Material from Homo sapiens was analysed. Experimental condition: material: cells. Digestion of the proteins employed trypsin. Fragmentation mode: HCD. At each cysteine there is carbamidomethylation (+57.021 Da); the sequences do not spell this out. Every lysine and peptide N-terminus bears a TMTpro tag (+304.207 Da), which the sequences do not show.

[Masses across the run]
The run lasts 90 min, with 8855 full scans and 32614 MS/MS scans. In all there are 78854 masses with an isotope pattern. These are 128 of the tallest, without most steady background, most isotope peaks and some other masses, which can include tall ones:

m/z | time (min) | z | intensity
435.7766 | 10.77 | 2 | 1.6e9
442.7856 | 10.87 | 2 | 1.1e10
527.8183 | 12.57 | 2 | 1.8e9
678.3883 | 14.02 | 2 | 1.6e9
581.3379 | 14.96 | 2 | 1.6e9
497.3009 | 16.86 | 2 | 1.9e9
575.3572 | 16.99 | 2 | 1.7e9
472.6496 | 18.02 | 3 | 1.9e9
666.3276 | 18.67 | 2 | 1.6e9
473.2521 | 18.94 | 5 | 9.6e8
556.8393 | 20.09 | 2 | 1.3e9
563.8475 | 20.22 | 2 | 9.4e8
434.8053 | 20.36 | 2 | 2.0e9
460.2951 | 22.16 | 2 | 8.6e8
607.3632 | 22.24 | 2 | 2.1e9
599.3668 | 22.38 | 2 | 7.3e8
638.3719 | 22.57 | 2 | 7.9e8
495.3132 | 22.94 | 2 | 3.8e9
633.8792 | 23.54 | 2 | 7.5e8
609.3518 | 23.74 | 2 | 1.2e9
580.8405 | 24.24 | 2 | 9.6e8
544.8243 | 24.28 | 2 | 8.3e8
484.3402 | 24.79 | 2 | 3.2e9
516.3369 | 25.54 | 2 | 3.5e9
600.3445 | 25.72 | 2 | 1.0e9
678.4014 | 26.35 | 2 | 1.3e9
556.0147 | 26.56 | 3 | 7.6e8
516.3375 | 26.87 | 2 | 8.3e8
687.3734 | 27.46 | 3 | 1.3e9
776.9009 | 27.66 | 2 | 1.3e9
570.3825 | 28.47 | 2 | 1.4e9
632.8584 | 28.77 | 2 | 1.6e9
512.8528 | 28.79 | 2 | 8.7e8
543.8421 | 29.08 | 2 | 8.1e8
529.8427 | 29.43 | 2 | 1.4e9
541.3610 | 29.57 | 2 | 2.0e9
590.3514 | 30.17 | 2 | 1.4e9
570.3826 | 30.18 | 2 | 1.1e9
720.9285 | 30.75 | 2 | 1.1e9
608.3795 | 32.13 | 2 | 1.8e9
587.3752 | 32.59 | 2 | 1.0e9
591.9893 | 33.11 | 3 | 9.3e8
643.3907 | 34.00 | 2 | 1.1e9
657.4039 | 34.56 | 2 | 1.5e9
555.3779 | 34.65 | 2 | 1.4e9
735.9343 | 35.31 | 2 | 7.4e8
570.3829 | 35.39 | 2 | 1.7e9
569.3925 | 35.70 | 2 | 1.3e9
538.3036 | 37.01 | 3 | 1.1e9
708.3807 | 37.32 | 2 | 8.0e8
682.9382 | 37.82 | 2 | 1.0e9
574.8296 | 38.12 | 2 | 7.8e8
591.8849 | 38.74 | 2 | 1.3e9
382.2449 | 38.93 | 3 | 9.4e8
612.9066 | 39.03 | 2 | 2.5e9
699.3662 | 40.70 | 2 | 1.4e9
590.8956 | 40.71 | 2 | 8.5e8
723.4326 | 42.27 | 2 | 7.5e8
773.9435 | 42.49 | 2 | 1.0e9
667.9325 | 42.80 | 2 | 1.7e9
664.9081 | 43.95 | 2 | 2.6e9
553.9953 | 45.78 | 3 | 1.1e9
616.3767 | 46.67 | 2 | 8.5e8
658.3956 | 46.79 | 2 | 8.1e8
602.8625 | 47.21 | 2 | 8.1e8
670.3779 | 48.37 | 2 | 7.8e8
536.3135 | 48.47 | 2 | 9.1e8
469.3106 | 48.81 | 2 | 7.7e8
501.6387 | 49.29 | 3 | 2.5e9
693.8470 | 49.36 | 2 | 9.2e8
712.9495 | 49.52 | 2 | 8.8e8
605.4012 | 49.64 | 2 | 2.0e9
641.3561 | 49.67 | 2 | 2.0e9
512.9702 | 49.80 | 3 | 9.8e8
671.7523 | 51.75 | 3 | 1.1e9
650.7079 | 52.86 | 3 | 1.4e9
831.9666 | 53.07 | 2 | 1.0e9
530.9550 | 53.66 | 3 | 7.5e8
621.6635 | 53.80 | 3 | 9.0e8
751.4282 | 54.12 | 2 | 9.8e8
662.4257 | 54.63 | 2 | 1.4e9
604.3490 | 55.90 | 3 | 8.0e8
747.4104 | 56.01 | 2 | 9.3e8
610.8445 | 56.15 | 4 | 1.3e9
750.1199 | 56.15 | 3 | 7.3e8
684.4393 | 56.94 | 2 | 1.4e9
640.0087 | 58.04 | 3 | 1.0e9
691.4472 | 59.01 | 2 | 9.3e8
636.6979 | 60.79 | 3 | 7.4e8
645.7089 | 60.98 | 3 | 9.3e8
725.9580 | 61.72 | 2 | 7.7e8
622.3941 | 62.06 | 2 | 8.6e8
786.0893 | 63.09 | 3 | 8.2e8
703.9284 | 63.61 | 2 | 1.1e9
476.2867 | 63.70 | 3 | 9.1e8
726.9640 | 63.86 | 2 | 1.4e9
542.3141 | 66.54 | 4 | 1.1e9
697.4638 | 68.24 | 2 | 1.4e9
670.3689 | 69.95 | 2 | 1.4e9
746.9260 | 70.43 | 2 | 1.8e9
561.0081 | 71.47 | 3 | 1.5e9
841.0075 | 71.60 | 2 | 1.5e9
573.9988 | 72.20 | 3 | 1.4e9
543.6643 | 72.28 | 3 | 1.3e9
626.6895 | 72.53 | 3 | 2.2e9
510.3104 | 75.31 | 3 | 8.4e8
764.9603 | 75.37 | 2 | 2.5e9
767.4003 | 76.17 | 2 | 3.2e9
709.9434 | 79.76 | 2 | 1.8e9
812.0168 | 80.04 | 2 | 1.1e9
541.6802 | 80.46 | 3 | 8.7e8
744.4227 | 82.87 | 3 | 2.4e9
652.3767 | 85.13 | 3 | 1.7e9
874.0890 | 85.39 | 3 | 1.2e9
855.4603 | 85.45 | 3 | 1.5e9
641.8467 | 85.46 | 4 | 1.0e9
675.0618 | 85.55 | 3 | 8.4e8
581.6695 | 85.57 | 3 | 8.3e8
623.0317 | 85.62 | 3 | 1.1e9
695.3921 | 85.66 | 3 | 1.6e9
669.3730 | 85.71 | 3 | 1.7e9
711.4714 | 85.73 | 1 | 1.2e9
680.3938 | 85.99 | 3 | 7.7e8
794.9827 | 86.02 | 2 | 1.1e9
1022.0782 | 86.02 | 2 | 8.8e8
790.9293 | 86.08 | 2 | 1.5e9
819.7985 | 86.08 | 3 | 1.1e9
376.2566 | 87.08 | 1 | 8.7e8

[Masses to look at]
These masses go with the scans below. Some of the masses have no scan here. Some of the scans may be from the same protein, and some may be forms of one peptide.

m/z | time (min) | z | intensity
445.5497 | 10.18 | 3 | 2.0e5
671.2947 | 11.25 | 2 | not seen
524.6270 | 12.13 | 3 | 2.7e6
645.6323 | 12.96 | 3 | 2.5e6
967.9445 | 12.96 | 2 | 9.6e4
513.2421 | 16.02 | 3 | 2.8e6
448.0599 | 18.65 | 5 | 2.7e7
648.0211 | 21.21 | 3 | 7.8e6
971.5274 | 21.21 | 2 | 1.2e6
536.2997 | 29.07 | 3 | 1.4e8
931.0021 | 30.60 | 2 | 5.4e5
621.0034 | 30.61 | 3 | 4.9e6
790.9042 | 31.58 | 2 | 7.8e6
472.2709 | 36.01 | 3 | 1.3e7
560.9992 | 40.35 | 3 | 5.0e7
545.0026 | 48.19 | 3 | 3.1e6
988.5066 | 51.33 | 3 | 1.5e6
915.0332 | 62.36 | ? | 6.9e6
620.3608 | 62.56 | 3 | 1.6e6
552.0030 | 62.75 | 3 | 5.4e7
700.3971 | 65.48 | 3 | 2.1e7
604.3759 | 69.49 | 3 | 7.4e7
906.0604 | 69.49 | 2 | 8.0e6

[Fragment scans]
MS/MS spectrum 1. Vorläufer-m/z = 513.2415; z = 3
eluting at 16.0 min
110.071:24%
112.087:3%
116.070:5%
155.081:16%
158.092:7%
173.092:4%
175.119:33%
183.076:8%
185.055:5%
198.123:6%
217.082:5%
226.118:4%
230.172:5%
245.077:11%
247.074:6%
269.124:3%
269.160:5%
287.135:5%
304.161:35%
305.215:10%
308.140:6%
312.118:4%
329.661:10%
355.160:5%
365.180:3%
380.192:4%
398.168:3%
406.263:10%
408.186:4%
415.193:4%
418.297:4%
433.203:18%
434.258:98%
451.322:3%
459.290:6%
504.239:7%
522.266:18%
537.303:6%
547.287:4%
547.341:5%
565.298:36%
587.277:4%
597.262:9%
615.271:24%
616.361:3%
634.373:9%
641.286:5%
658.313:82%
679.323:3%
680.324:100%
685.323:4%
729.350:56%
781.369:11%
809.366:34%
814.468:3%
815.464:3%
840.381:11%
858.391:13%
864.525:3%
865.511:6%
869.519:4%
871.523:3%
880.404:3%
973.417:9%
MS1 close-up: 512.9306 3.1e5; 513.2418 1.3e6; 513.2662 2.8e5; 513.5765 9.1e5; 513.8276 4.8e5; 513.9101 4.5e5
Explained peaks:
- y1+ +R, 175.119
- y2+ +E, 304.161
- y3+ +E, 433.203
- y4+ +A, 504.239
- y5+ +T(-18.01), 587.277
- y6+ +A, 658.313
- y6++, 329.661
- y7+ +A, 729.350
- y7++, 365.180
- y8+ +E, 858.391
- y9+ +D, 973.417
- b1+ +E, 434.258
- b2+ +M, 565.298
- b3+ +D, 680.324
- b4+ +E, 809.366
- b5+ +A, 880.404
- y1-NH3+, 158.092
- y2-NH3+, 287.135
- y3-H2O+, 415.193
- y6-NH3+, 641.286
- y8-H2O+, 840.381
- b2-H2O+, 547.287
- a1+, 406.263
- a2+, 537.303
- a4+, 781.369
- internal AT(-18.01), 155.081
- internal DE-CO, 217.082
- internal AAT(-18.01), 226.118
- internal DE, 245.077
- internal MD, 247.074
- internal EAAT(-18.01), 355.160
- immonium R-NH3, 112.087
- cleaved tag, 305.215
Likeliest peptide: EMDEAAT(-18.01)AEER - 0.90

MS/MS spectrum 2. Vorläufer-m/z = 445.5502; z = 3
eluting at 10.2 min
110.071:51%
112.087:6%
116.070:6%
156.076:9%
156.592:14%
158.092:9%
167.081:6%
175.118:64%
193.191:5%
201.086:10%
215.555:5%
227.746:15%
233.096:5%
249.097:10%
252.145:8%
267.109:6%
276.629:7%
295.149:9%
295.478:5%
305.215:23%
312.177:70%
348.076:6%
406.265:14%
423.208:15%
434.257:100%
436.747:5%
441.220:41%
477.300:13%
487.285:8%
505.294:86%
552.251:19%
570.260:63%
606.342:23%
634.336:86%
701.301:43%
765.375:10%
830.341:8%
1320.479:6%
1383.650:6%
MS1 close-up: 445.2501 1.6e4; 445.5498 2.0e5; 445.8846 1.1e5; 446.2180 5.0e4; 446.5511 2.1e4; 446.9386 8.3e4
Explained peaks:
- y1+ +R, 175.118
- y2+ +H, 312.177
- y2++, 156.592
- y3+ +E, 441.220
- y4+ +E, 570.260
- y5+ +M, 701.301
- y6+ +E, 830.341
- b1+ +E, 434.257
- b2+ +A, 505.294
- b3+ +E, 634.336
- b4+ +M, 765.375
- y1-NH3+, 158.092
- y2-NH3+, 295.149
- y3-H2O+, 423.208
- y4-H2O+, 552.251
- y4-H2O++, 276.629
- b2-H2O+, 487.285
- a1+, 406.265
- a2+, 477.300
- a3+, 606.342
- internal AE, 201.086
- internal EH-H2O, 249.097
- internal EH, 267.109
- immonium H, 110.071
- immonium R-NH3, 112.087
- cleaved tag, 305.215
Likeliest peptide: EAEMEEHR - 0.99

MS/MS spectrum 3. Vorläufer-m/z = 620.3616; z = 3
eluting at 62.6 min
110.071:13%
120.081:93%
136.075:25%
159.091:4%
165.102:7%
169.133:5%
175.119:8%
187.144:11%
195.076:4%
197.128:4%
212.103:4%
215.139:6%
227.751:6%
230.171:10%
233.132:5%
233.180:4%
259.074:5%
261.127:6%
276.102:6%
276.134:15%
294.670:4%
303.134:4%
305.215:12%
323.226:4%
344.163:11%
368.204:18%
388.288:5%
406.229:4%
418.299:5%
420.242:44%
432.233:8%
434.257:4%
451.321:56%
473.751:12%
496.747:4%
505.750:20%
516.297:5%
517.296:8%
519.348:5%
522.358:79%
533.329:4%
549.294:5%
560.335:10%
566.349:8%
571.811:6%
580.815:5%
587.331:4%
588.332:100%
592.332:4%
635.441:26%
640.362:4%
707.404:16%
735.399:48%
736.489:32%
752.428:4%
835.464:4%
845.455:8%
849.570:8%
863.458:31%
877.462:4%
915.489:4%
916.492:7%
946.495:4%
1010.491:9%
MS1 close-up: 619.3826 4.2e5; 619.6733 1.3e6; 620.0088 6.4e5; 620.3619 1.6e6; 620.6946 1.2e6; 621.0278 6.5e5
Explained peaks:
- y1+ +K, 451.321
- y2+ +A, 522.358
- y3+ +I, 635.441
- y4+ +T, 736.489
- y5+ +I, 849.570
- b1+ +D, 420.242
- b2+ +P, 517.296
- b3+ +A, 588.332
- b4+ +F, 735.399
- b5+ +Q, 863.458
- b6+ +M(+15.99), 1010.491
- b5-H2O+, 845.455
- b6-CH4SO+, 946.495
- a3+, 560.335
- a4+, 707.404
- a5+, 835.464
- internal IT-CO, 187.144
- internal IT-H2O, 197.128
- internal IT, 215.139
- internal M(+15.99)I-CO, 233.132
- internal M(+15.99)I, 261.127
- internal QM(+15.99), 276.102
- internal FQ, 276.134
- immonium F, 120.081
- cleaved tag, 305.215
Likeliest peptide: DPAFQM(+15.99)ITIAK - 0.90

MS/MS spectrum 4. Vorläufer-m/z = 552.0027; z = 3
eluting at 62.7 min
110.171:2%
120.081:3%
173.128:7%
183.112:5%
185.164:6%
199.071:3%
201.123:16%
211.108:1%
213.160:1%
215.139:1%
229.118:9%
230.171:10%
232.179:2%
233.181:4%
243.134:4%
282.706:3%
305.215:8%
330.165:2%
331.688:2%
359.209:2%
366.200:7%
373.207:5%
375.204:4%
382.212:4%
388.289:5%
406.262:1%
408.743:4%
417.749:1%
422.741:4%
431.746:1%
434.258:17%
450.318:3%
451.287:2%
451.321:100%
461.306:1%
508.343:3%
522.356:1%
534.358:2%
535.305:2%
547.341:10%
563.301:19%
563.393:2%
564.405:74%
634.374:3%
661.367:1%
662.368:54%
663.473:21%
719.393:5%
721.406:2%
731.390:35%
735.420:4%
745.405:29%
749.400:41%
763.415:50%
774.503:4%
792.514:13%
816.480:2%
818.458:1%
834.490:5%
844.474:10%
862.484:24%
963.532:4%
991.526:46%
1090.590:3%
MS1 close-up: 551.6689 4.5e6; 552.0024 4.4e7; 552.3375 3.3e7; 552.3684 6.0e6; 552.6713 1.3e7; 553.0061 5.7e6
Explained peaks:
- y1+ +K, 451.321
- y2+ +L, 564.405
- y2++, 282.706
- y3+ +V, 663.473
- y4+ +E, 792.514
- b1+ +E, 434.258
- b2+ +E, 563.301
- b3+ +V, 662.368
- b4+ +S, 749.400
- b5+ +I, 862.484
- b6+ +E, 991.526
- b7+ +V, 1090.590
- y4-H2O+, 774.503
- b4-H2O+, 731.390
- b5-H2O+, 844.474
- a1+, 406.262
- a2+, 535.305
- a3+, 634.374
- a4+, 721.406
- a5+, 834.490
- a6+, 963.532
- internal SI-CO, 173.128
- internal SI-H2O, 183.112
- internal VL-CO, 185.164
- internal SI, 201.123
- internal EV-H2O, 211.108
- internal VL, 213.160
- internal IE-CO, 215.139
- internal EV, 229.118
- internal IE, 243.134
- internal SIE, 330.165
- cleaved tag, 305.215
Likeliest peptide: EEVSIEVLK - 0.75; alternatively ELDTVEVLK - 0.20
The fragments do not clearly separate these candidates.

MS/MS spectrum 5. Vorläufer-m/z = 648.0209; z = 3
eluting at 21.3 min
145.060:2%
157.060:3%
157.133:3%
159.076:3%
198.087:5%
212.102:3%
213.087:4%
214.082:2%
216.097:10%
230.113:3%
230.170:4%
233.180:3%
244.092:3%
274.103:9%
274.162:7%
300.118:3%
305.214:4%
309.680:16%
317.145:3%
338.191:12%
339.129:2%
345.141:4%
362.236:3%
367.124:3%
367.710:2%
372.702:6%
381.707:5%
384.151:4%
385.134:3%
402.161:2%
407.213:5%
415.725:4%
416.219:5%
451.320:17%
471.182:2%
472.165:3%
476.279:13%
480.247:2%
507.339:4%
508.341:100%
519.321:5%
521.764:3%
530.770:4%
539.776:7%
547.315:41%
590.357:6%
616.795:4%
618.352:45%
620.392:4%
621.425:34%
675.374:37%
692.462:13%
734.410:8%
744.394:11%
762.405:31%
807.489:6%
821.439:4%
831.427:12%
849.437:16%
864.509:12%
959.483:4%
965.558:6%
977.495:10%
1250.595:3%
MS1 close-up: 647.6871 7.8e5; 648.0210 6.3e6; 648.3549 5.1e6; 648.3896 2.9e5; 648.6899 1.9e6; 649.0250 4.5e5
Explained peaks:
- y1+ +K, 451.320
- y2+ +G, 508.341
- y3+ +L, 621.425
- y4+ +A, 692.462
- y5+ +D, 807.489
- y6+ +G, 864.509
- y7+ +T, 965.558
- b1+ +G, 362.236
- b2+ +N, 476.279
- b3+ +A, 547.315
- b4+ +A, 618.352
- b5+ +G, 675.374
- b6+ +S, 762.405
- b7+ +S, 849.437
- b8+ +Q, 977.495
- b11+ +TGD, 1250.595
- b6-H2O+, 744.394
- b7-H2O+, 831.427
- b8-H2O+, 959.483
- a3+, 519.321
- a4+, 590.357
- a6+, 734.410
- a7+, 821.439
- internal GS, 145.060
- internal TG, 159.076
- internal SQ-H2O, 198.087
- internal QT-H2O, 212.102
- internal SQ, 216.097
- internal QT, 230.113
- internal GDA, 244.092
- internal TGD, 274.103
- internal SQT, 317.145
- internal TGDA, 345.141
- internal QTGD, 402.161
- cleaved tag, 305.214
Likeliest peptide: GNAAGSSQTGDALGK - 0.99

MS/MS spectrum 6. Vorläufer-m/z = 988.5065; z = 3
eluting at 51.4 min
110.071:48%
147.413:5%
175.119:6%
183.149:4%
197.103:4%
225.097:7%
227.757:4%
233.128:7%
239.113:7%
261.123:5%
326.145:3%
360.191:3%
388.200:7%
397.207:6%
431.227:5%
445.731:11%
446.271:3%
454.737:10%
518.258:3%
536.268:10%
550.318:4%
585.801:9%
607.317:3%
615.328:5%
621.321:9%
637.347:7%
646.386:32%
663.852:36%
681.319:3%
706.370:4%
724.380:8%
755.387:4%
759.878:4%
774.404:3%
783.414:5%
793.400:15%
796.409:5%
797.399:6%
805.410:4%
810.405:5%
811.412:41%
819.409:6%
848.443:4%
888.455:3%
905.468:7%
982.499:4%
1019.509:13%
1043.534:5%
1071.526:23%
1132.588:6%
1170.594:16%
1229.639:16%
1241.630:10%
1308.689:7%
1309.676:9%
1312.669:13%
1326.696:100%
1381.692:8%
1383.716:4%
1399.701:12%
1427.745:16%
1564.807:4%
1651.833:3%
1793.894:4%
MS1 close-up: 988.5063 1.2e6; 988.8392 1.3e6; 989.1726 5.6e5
Explained peaks:
- y1+ +R, 175.119
- y4+ +LGT, 446.271
- y6+ +SI, 646.386
- y8+ +SD, 848.443
- y9+ +G, 905.468
- y10+ +N, 1019.509
- y11+ +I, 1132.588
- y12+ +P, 1229.639
- y12++, 615.328
- y13+ +P, 1326.696
- y13++, 663.852
- y14+ +T, 1427.745
- y15+ +H, 1564.807
- y16+ +S, 1651.833
- y18+ +AA, 1793.894
- b3+ +GST, 550.318
- b4+ +S, 637.347
- b5+ +S, 724.380
- b6+ +S, 811.412
- b8+ +PY, 1071.526
- b9+ +V, 1170.594
- b10+ +A, 1241.630
- b11+ +A, 1312.669
- b12+ +S, 1399.701
- b14++ +HT, 819.409
- y13-H2O+, 1308.689
- y13-NH3+, 1309.676
- b5-H2O+, 706.370
- b6-H2O+, 793.400
- b12-H2O+, 1381.692
- b13-H2O++, 759.878
- b14-H2O++, 810.405
- a6+, 783.414
- a8+, 1043.534
- precursor-H2O+++, 982.499
- internal SH-CO, 197.103
- internal SH, 225.097
- internal PY-CO, 233.128
- internal HT, 239.113
- internal PY, 261.123
- internal SHT, 326.145
- internal PYV, 360.191
- internal PYVA, 431.227
- immonium H, 110.071
Likeliest peptide: GSTSSSPYVAASHTPPINGSDSILGTR - 0.99

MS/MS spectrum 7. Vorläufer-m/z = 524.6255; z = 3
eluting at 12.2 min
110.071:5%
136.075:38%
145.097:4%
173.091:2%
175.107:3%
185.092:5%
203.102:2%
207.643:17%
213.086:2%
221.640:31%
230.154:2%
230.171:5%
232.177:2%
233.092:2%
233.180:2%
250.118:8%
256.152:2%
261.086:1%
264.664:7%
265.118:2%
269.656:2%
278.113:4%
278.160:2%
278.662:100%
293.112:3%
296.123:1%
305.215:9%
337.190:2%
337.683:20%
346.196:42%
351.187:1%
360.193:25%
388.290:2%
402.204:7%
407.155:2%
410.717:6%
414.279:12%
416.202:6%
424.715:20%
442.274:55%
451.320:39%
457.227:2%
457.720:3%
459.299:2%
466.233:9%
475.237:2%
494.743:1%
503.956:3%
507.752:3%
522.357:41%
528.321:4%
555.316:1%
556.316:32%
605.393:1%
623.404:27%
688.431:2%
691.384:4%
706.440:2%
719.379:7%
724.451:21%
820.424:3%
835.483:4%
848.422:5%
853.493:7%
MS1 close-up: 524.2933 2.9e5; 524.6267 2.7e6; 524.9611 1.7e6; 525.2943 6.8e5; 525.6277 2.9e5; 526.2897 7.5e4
Explained peaks:
- y1+ +K, 451.320
- y2+ +A, 522.357
- y3+ +T, 623.404
- y4+ +T, 724.451
- y5+ +E, 853.493
- b1+ +H, 442.274
- b1++, 221.640
- b2+ +N, 556.316
- b2++, 278.662
- b3+ +Y, 719.379
- b3++, 360.193
- b4+ +E, 848.422
- b4++, 424.715
- b5++ +T, 475.237
- y3-H2O+, 605.393
- y4-H2O+, 706.440
- y5-H2O+, 835.483
- b2-H2O++, 269.656
- b3-H2O++, 351.187
- b4-NH3++, 416.202
- b5-H2O++, 466.233
- a1+, 414.279
- a2+, 528.321
- a3+, 691.384
- a4+, 820.424
- internal TA-CO, 145.097
- internal TA, 173.091
- internal TT-CO, 175.107
- internal TT-H2O, 185.092
- internal TT, 203.102
- internal NY-CO, 250.118
- internal YE-CO, 265.118
- internal NY, 278.113
- internal YE, 293.112
- internal NYE, 407.155
- immonium H, 110.071
- immonium Y, 136.075
- cleaved tag, 305.215
Likeliest peptide: HNYETTAK - 0.99

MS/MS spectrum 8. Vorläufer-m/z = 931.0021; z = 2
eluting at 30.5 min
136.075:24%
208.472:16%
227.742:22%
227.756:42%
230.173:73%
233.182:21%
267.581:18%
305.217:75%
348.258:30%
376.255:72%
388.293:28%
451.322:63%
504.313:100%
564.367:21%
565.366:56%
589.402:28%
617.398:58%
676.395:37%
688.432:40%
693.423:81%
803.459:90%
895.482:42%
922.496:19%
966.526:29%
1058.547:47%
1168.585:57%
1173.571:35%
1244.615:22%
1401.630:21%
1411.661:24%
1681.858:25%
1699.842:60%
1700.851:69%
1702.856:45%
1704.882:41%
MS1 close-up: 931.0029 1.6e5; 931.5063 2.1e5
Explained peaks:
- y1+ +K, 451.322
- y2+ +N, 565.366
- y3+ +Q, 693.423
- y5+ +SD, 895.482
- y6+ +Y, 1058.547
- y7+ +D, 1173.571
- y8+ +A, 1244.615
- b1+ +A, 376.255
- b2+ +Q, 504.313
- b3+ +L, 617.398
- b4+ +A, 688.432
- b5+ +D, 803.459
- b6+ +Y, 966.526
- b8+ +SD, 1168.585
- y3-NH3+, 676.395
- a1+, 348.258
- a3+, 589.402
- precursor-NH3++, 922.496
- immonium Y, 136.075
- cleaved tag, 305.217
Likeliest peptide: AQLADYSDQNK - 0.99

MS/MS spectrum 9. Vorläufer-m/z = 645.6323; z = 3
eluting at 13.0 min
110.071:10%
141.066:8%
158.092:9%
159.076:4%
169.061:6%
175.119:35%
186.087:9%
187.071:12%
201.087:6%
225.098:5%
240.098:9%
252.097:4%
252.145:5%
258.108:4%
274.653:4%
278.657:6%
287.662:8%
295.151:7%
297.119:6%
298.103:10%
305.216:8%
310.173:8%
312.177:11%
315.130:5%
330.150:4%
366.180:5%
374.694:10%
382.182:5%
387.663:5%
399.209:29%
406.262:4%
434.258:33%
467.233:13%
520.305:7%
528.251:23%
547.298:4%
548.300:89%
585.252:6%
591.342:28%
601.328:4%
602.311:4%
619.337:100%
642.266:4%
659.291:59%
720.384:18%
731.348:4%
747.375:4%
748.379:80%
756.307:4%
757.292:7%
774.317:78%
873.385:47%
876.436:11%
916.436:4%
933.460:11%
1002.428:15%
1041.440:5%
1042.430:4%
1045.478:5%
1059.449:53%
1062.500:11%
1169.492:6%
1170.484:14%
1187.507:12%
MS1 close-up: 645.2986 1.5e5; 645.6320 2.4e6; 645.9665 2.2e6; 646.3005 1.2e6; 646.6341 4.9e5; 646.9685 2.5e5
Explained peaks:
- y1+ +R, 175.119
- y2+ +H, 312.177
- y3+ +S, 399.209
- y4+ +E, 528.251
- y5+ +M, 659.291
- y5++, 330.150
- y6+ +D, 774.317
- y6++, 387.663
- y7+ +V, 873.385
- y8+ +E, 1002.428
- y9+ +G, 1059.449
- y10+ +Q, 1187.507
- b1+ +E, 434.258
- b2+ +N, 548.300
- b3+ +A, 619.337
- b4+ +E, 748.379
- b5+ +Q, 876.436
- b6+ +G, 933.460
- b7+ +E, 1062.500
- y1-NH3+, 158.092
- y2-NH3+, 295.151
- y3-NH3+, 382.182
- y5-NH3+, 642.266
- y6-H2O+, 756.307
- y6-NH3+, 757.292
- y9-H2O+, 1041.440
- y9-NH3+, 1042.430
- y10-H2O+, 1169.492
- y10-NH3+, 1170.484
- y10-H2O++, 585.252
- b3-H2O+, 601.328
- b3-NH3+, 602.311
- b4-NH3+, 731.348
- b6-NH3+, 916.436
- b7-NH3+, 1045.478
- a1+, 406.262
- a2+, 520.305
- a3+, 591.342
- a4+, 720.384
- internal GE-CO, 159.076
- internal GE-H2O, 169.061
- internal NA, 186.087
- internal GE, 187.071
- internal AE, 201.087
- internal SH, 225.098
- internal EQ-H2O, 240.098
- internal EQ, 258.108
- internal NAE-H2O, 297.119
- internal NAE, 315.130
- immonium H, 110.071
- cleaved tag, 305.216
Likeliest peptide: ENAEQGEVDMESHR - 0.99

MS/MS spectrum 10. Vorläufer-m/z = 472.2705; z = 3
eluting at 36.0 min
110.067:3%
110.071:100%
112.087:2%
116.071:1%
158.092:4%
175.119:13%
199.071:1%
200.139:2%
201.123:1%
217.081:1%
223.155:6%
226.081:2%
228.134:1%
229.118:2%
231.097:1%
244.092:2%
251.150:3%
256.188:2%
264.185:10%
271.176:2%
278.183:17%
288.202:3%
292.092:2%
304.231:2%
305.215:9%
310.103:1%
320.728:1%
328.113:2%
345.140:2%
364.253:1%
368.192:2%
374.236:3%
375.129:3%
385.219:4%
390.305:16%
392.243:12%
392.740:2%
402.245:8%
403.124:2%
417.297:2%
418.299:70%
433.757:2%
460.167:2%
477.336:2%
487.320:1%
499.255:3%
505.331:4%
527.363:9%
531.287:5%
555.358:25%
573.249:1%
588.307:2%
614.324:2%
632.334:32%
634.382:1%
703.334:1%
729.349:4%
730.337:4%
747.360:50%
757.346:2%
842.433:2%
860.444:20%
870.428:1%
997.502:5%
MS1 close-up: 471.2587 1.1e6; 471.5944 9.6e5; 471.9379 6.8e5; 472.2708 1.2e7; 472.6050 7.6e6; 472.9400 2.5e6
Explained peaks:
- y1+ +R, 175.119
- y2+ +L, 288.202
- y3+ +N, 402.245
- y4+ +E, 531.287
- y5+ +T, 632.334
- y6+ +D, 747.360
- y7+ +I, 860.444
- y8+ +H, 997.502
- y8++, 499.255
- b1+ +L, 418.299
- b2+ +H, 555.358
- b2++, 278.183
- y1-NH3+, 158.092
- y2-NH3+, 271.176
- y3-NH3+, 385.219
- y5-H2O+, 614.324
- y6-H2O+, 729.349
- y6-NH3+, 730.337
- y7-H2O+, 842.433
- b5-H2O++, 433.757
- a1+, 390.305
- a2+, 527.363
- internal DT-H2O, 199.071
- internal NL-CO, 200.139
- internal ID-CO, 201.123
- internal DT, 217.081
- internal HI-CO, 223.155
- internal EN-H2O, 226.081
- internal NL, 228.134
- internal ID, 229.118
- internal TE, 231.097
- internal EN, 244.092
- internal HI, 251.150
- internal TEN, 345.140
- internal DTEN, 460.167
- immonium H, 110.071
- immonium R-NH3, 112.087
- cleaved tag, 305.215
Likeliest peptide: LHIDTENLR - 0.99

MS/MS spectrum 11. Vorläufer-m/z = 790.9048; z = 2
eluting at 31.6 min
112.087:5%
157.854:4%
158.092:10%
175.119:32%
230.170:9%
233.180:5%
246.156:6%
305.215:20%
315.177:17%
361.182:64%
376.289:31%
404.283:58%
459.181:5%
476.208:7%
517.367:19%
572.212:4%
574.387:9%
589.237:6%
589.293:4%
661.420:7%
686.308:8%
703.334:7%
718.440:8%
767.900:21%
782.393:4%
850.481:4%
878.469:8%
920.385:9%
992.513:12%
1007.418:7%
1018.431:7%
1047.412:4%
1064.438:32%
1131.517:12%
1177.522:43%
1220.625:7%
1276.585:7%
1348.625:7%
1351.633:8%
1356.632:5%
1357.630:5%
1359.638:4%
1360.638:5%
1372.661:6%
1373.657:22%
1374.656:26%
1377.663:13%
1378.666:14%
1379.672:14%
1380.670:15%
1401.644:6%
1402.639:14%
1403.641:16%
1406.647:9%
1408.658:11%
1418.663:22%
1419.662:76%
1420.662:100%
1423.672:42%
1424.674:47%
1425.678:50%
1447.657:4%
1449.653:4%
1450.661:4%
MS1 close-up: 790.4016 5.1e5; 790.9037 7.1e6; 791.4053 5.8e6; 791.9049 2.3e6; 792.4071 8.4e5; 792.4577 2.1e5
Explained peaks:
- y1+ +R, 175.119
- y8+, 920.385
- y9+ +S, 1007.418
- y10+ +G, 1064.438
- y11+ +L, 1177.522
- b1+ +V, 404.283
- b2+ +L, 517.367
- b3+ +G, 574.387
- b4+ +S, 661.420
- y1-NH3+, 158.092
- y6-H2O+, 686.308
- y10-NH3+, 1047.412
- a1+, 376.289
- precursor-NH3++, 782.393
- immonium R-NH3, 112.087
- cleaved tag, 305.215
Likeliest peptide: VLGSDTNCSAPR - 0.90

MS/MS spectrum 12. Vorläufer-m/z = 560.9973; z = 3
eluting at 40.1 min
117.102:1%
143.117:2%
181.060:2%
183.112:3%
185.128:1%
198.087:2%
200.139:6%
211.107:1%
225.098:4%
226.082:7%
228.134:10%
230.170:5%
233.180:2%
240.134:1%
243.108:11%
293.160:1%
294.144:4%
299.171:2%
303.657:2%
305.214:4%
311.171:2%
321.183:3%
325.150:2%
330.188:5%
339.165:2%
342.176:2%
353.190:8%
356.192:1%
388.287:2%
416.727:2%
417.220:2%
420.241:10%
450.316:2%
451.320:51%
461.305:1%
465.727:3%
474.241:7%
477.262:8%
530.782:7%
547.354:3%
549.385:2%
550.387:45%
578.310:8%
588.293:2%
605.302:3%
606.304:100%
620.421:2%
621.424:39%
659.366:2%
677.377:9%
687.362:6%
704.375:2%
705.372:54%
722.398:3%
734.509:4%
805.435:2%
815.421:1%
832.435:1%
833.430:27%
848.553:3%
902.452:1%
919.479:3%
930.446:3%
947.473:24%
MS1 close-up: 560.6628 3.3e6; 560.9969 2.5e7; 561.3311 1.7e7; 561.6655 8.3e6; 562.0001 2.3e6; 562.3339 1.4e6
Explained peaks:
- y1+ +K, 451.320
- y2+ +V, 550.387
- y3+ +A, 621.424
- y4+ +L, 734.509
- y5+ +N, 848.553
- b1+ +N(+0.98), 420.241
- b2+ +G, 477.262
- b3+ +E, 606.304
- b4+ +V, 705.372
- b5+ +Q, 833.430
- b6+ +N, 947.473
- b3-H2O+, 588.293
- b4-H2O+, 687.362
- b5-H2O+, 815.421
- b6-NH3+, 930.446
- a3+, 578.310
- a4+, 677.377
- a5+, 805.435
- a6+, 919.479
- internal LA, 185.128
- internal VQ-CO, 200.139
- internal VQ, 228.134
- internal QN, 243.108
- internal NLA, 299.171
- internal VQN, 342.176
- internal QNL, 356.192
- cleaved tag, 305.214
Likeliest peptide: N(+0.98)GEVQNLAVK - 0.99

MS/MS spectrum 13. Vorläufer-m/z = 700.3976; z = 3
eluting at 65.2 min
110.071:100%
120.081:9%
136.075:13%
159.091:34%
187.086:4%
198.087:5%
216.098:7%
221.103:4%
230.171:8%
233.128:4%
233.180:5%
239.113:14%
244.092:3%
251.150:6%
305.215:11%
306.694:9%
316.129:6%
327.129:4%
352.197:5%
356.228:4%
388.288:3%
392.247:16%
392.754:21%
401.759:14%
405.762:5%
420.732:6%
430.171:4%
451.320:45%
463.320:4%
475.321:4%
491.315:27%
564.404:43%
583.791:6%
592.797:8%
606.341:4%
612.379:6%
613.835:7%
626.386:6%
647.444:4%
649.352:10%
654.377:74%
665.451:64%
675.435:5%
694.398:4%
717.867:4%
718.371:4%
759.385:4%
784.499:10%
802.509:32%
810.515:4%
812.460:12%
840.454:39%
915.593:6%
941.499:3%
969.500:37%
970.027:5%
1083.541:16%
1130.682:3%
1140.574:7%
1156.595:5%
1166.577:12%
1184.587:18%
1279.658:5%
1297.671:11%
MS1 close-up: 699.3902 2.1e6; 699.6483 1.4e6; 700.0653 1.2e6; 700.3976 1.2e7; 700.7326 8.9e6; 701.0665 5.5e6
Explained peaks:
- y1+ +K, 451.320
- y2+ +L, 564.404
- y3+ +T, 665.451
- y4+ +H, 802.509
- y4++, 401.759
- y5+ +L, 915.593
- y7+ +NT, 1130.682
- b1+ +S, 392.247
- b2+ +V, 491.315
- b3+ +Y, 654.377
- b4+ +W, 840.454
- b5+ +E, 969.500
- b6+ +N, 1083.541
- b7+ +T, 1184.587
- b8+ +L, 1297.671
- b9++ +H, 717.867
- y3-H2O+, 647.444
- y4-H2O+, 784.499
- y4-H2O++, 392.754
- b7-H2O+, 1166.577
- b8-H2O+, 1279.658
- b10-H2O++, 759.385
- a2+, 463.320
- a3+, 626.386
- a4+, 812.460
- a5+, 941.499
- a7+, 1156.595
- precursor-H2O+++, 694.398
- internal NT-H2O, 198.087
- internal NT, 216.098
- internal HT-H2O, 221.103
- internal HT, 239.113
- internal EN, 244.092
- internal LH, 251.150
- internal WE, 316.129
- internal TLH, 352.197
- internal WEN, 430.171
- immonium H, 110.071
- immonium Y, 136.075
- immonium W, 159.091
- cleaved tag, 305.215
- b9++ isotope, 718.371
Likeliest peptide: SVYWENTLHTLK - 0.99

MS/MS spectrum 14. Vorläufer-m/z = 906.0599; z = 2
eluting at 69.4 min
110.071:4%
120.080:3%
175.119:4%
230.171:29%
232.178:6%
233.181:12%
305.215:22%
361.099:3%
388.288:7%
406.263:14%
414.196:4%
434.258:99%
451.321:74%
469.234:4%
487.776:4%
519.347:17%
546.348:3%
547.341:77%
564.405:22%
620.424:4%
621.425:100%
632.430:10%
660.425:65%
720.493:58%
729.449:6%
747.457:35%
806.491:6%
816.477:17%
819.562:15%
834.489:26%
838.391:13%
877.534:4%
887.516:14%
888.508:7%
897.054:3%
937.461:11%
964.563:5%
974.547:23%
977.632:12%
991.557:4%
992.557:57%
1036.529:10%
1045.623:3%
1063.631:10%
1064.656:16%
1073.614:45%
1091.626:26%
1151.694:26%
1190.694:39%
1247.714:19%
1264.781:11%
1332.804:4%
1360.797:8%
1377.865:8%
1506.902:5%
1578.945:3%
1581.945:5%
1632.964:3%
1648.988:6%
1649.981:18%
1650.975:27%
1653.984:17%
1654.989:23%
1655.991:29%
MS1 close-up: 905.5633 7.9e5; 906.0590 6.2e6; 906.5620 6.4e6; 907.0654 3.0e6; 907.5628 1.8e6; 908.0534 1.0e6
Explained peaks:
- y1+ +K, 451.321
- y2+ +L, 564.405
- y3+ +G, 621.425
- y4+ +V, 720.493
- y5+ +V, 819.562
- y7+ +AS, 977.632
- y8+ +S, 1064.656
- y9+ +S, 1151.694
- y10+ +I, 1264.781
- y11+ +I, 1377.865
- b1+ +E, 434.258
- b2+ +I, 547.341
- b3+ +I, 660.425
- b4+ +S, 747.457
- b5+ +S, 834.489
- b7+ +AS, 992.557
- b8+ +V, 1091.626
- b9+ +V, 1190.694
- b10+ +G, 1247.714
- b11+ +L, 1360.797
- b4-H2O+, 729.449
- b5-H2O+, 816.477
- b6-H2O+, 887.516
- b7-H2O+, 974.547
- b8-H2O+, 1073.614
- a1+, 406.263
- a2+, 519.347
- a3+, 632.430
- a5+, 806.491
- a7+, 964.563
- a8+, 1063.631
- a11+, 1332.804
- precursor-H2O++, 897.054
- cleaved tag, 305.215
Likeliest peptide: EIISSASVVGLK - 0.99

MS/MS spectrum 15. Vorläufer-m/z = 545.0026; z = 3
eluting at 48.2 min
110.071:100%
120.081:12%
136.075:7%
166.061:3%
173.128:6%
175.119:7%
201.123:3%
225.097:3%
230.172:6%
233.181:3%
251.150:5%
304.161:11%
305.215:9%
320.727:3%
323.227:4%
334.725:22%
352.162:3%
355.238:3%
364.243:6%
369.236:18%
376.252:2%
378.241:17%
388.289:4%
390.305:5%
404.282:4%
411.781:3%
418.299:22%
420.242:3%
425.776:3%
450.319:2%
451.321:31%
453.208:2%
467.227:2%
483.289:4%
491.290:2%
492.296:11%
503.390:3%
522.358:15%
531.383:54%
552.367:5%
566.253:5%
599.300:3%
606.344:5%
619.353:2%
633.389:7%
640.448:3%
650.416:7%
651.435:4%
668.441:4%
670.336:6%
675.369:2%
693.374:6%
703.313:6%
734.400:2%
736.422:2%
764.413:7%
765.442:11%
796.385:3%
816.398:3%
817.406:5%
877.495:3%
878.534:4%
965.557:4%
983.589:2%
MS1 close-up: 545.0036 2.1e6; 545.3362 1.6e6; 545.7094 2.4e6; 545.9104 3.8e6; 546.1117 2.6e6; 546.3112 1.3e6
Explained peaks:
- y1+ +K, 451.321
- y2+ +A, 522.358
- y3+ +Q, 650.416
- y4+ +D, 765.442
- y5+ +L, 878.534
- y6+ +S, 965.557
- y6++, 483.289
- b1+ +L, 418.299
- b2+ +L, 531.383
- b3+ +H, 668.441
- b3++, 334.725
- b4++ +S, 378.241
- b6+ +LD, 983.589
- b6++, 492.296
- y3-NH3+, 633.389
- b4-H2O++, 369.236
- b5-H2O++, 425.776
- a1+, 390.305
- a2+, 503.390
- a3+, 640.448
- internal SL-CO, 173.128
- internal SL, 201.123
- internal HS, 225.097
- internal LH, 251.150
- internal HSLD, 453.208
- immonium H, 110.071
- cleaved tag, 305.215
Likeliest peptide: LLHSLDQAK - 0.99

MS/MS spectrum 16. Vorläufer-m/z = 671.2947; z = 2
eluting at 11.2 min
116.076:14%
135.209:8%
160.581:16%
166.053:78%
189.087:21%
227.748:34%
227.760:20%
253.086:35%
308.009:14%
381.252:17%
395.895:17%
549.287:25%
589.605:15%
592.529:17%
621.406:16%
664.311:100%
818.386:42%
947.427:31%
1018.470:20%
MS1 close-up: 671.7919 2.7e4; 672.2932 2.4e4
Explained peaks:
- y1+ +M(+15.99), 166.053
- y2+ +S, 253.086
- b2+ +ED, 549.287
- b3+ +D, 664.311
- b5+ +PG, 818.386
- b6+ +E, 947.427
- b7+ +A, 1018.470
- y2-CH4SO+, 189.087
Likeliest peptide: EDDPGEAASM(+15.99) - 0.99

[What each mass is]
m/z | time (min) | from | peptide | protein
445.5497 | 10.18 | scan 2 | EAEMEEHR | EIF4G1
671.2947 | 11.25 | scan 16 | EDDPGEAASM(+15.99) | NUP107
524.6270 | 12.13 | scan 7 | HNYETTAK | SLMAP
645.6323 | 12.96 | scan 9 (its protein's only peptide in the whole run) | ENAEQGEVDMESHR | CD99 (rests on one peptide)
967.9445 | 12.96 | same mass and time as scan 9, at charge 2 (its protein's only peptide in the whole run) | ENAEQGEVDMESHR | CD99 (rests on one peptide)
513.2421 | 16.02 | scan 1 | EMDEAAT(-18.01)AEER | EIF4G1
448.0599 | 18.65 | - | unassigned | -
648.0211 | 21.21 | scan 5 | GNAAGSSQTGDALGK | TCF12
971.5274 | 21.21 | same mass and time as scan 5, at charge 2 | GNAAGSSQTGDALGK | TCF12
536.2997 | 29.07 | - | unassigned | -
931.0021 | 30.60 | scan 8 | AQLADYSDQNK | STXBP4
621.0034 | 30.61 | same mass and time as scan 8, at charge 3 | AQLADYSDQNK | STXBP4
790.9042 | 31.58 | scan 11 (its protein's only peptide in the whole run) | VLGSDTNCSAPR | PNMA3 (rests on one peptide)
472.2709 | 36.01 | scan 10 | LHIDTENLR | SLMAP
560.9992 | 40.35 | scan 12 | N(+0.98)GEVQNLAVK | CAND1 (or a close relative)
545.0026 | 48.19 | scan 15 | LLHSLDQAK | LAMA5
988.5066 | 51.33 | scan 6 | GSTSSSPYVAASHTPPINGSDSILGTR | TCF12
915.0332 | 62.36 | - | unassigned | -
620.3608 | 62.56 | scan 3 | DPAFQM(+15.99)ITIAK | STXBP4
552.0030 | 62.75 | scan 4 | EEVSIEVLK (uncertain) | NUP107, if the peptide is right
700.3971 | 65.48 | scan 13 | SVYWENTLHTLK | NUP107
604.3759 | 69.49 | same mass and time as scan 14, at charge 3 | EIISSASVVGLK | CAND1
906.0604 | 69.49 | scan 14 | EIISSASVVGLK | CAND1

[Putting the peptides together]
- Scans 1 and 2: 2 peptides of Eukaryotic translation initiation factor 4 gamma 1 (EIF4G1, Q04637). These scans cover residues 867-877 and 1008-1015 of its 1599 residues.
- Scans 3 and 8: 2 peptides of Syntaxin-binding protein 4 (STXBP4, Q6ZWJ1). These scans cover residues 17-27 and 386-396 of its 553 residues.
- Scans 5 and 6: 2 peptides of Transcription factor 12 (TCF12, Q99081). These scans cover residues 300-341 of its 682 residues.
- Scans 7 and 10: 2 peptides of Sarcolemmal membrane-associated protein (SLMAP, Q14BN4). These scans cover residues 248-255 and 555-563 of its 828 residues.
- Scans 12 and 14: 2 peptides of Cullin-associated NEDD8-dissociated protein 1 (CAND1, Q86VP6). These scans cover residues 61-70 and 915-926 of its 1230 residues. 1 of the peptides could also come from a close relative.
- Scans 13 and 16: 2 peptides of Nuclear pore complex protein Nup107 (NUP107, P57740). These scans cover residues 143-152 and 294-305 of its 925 residues. Scan 4 may belong here too.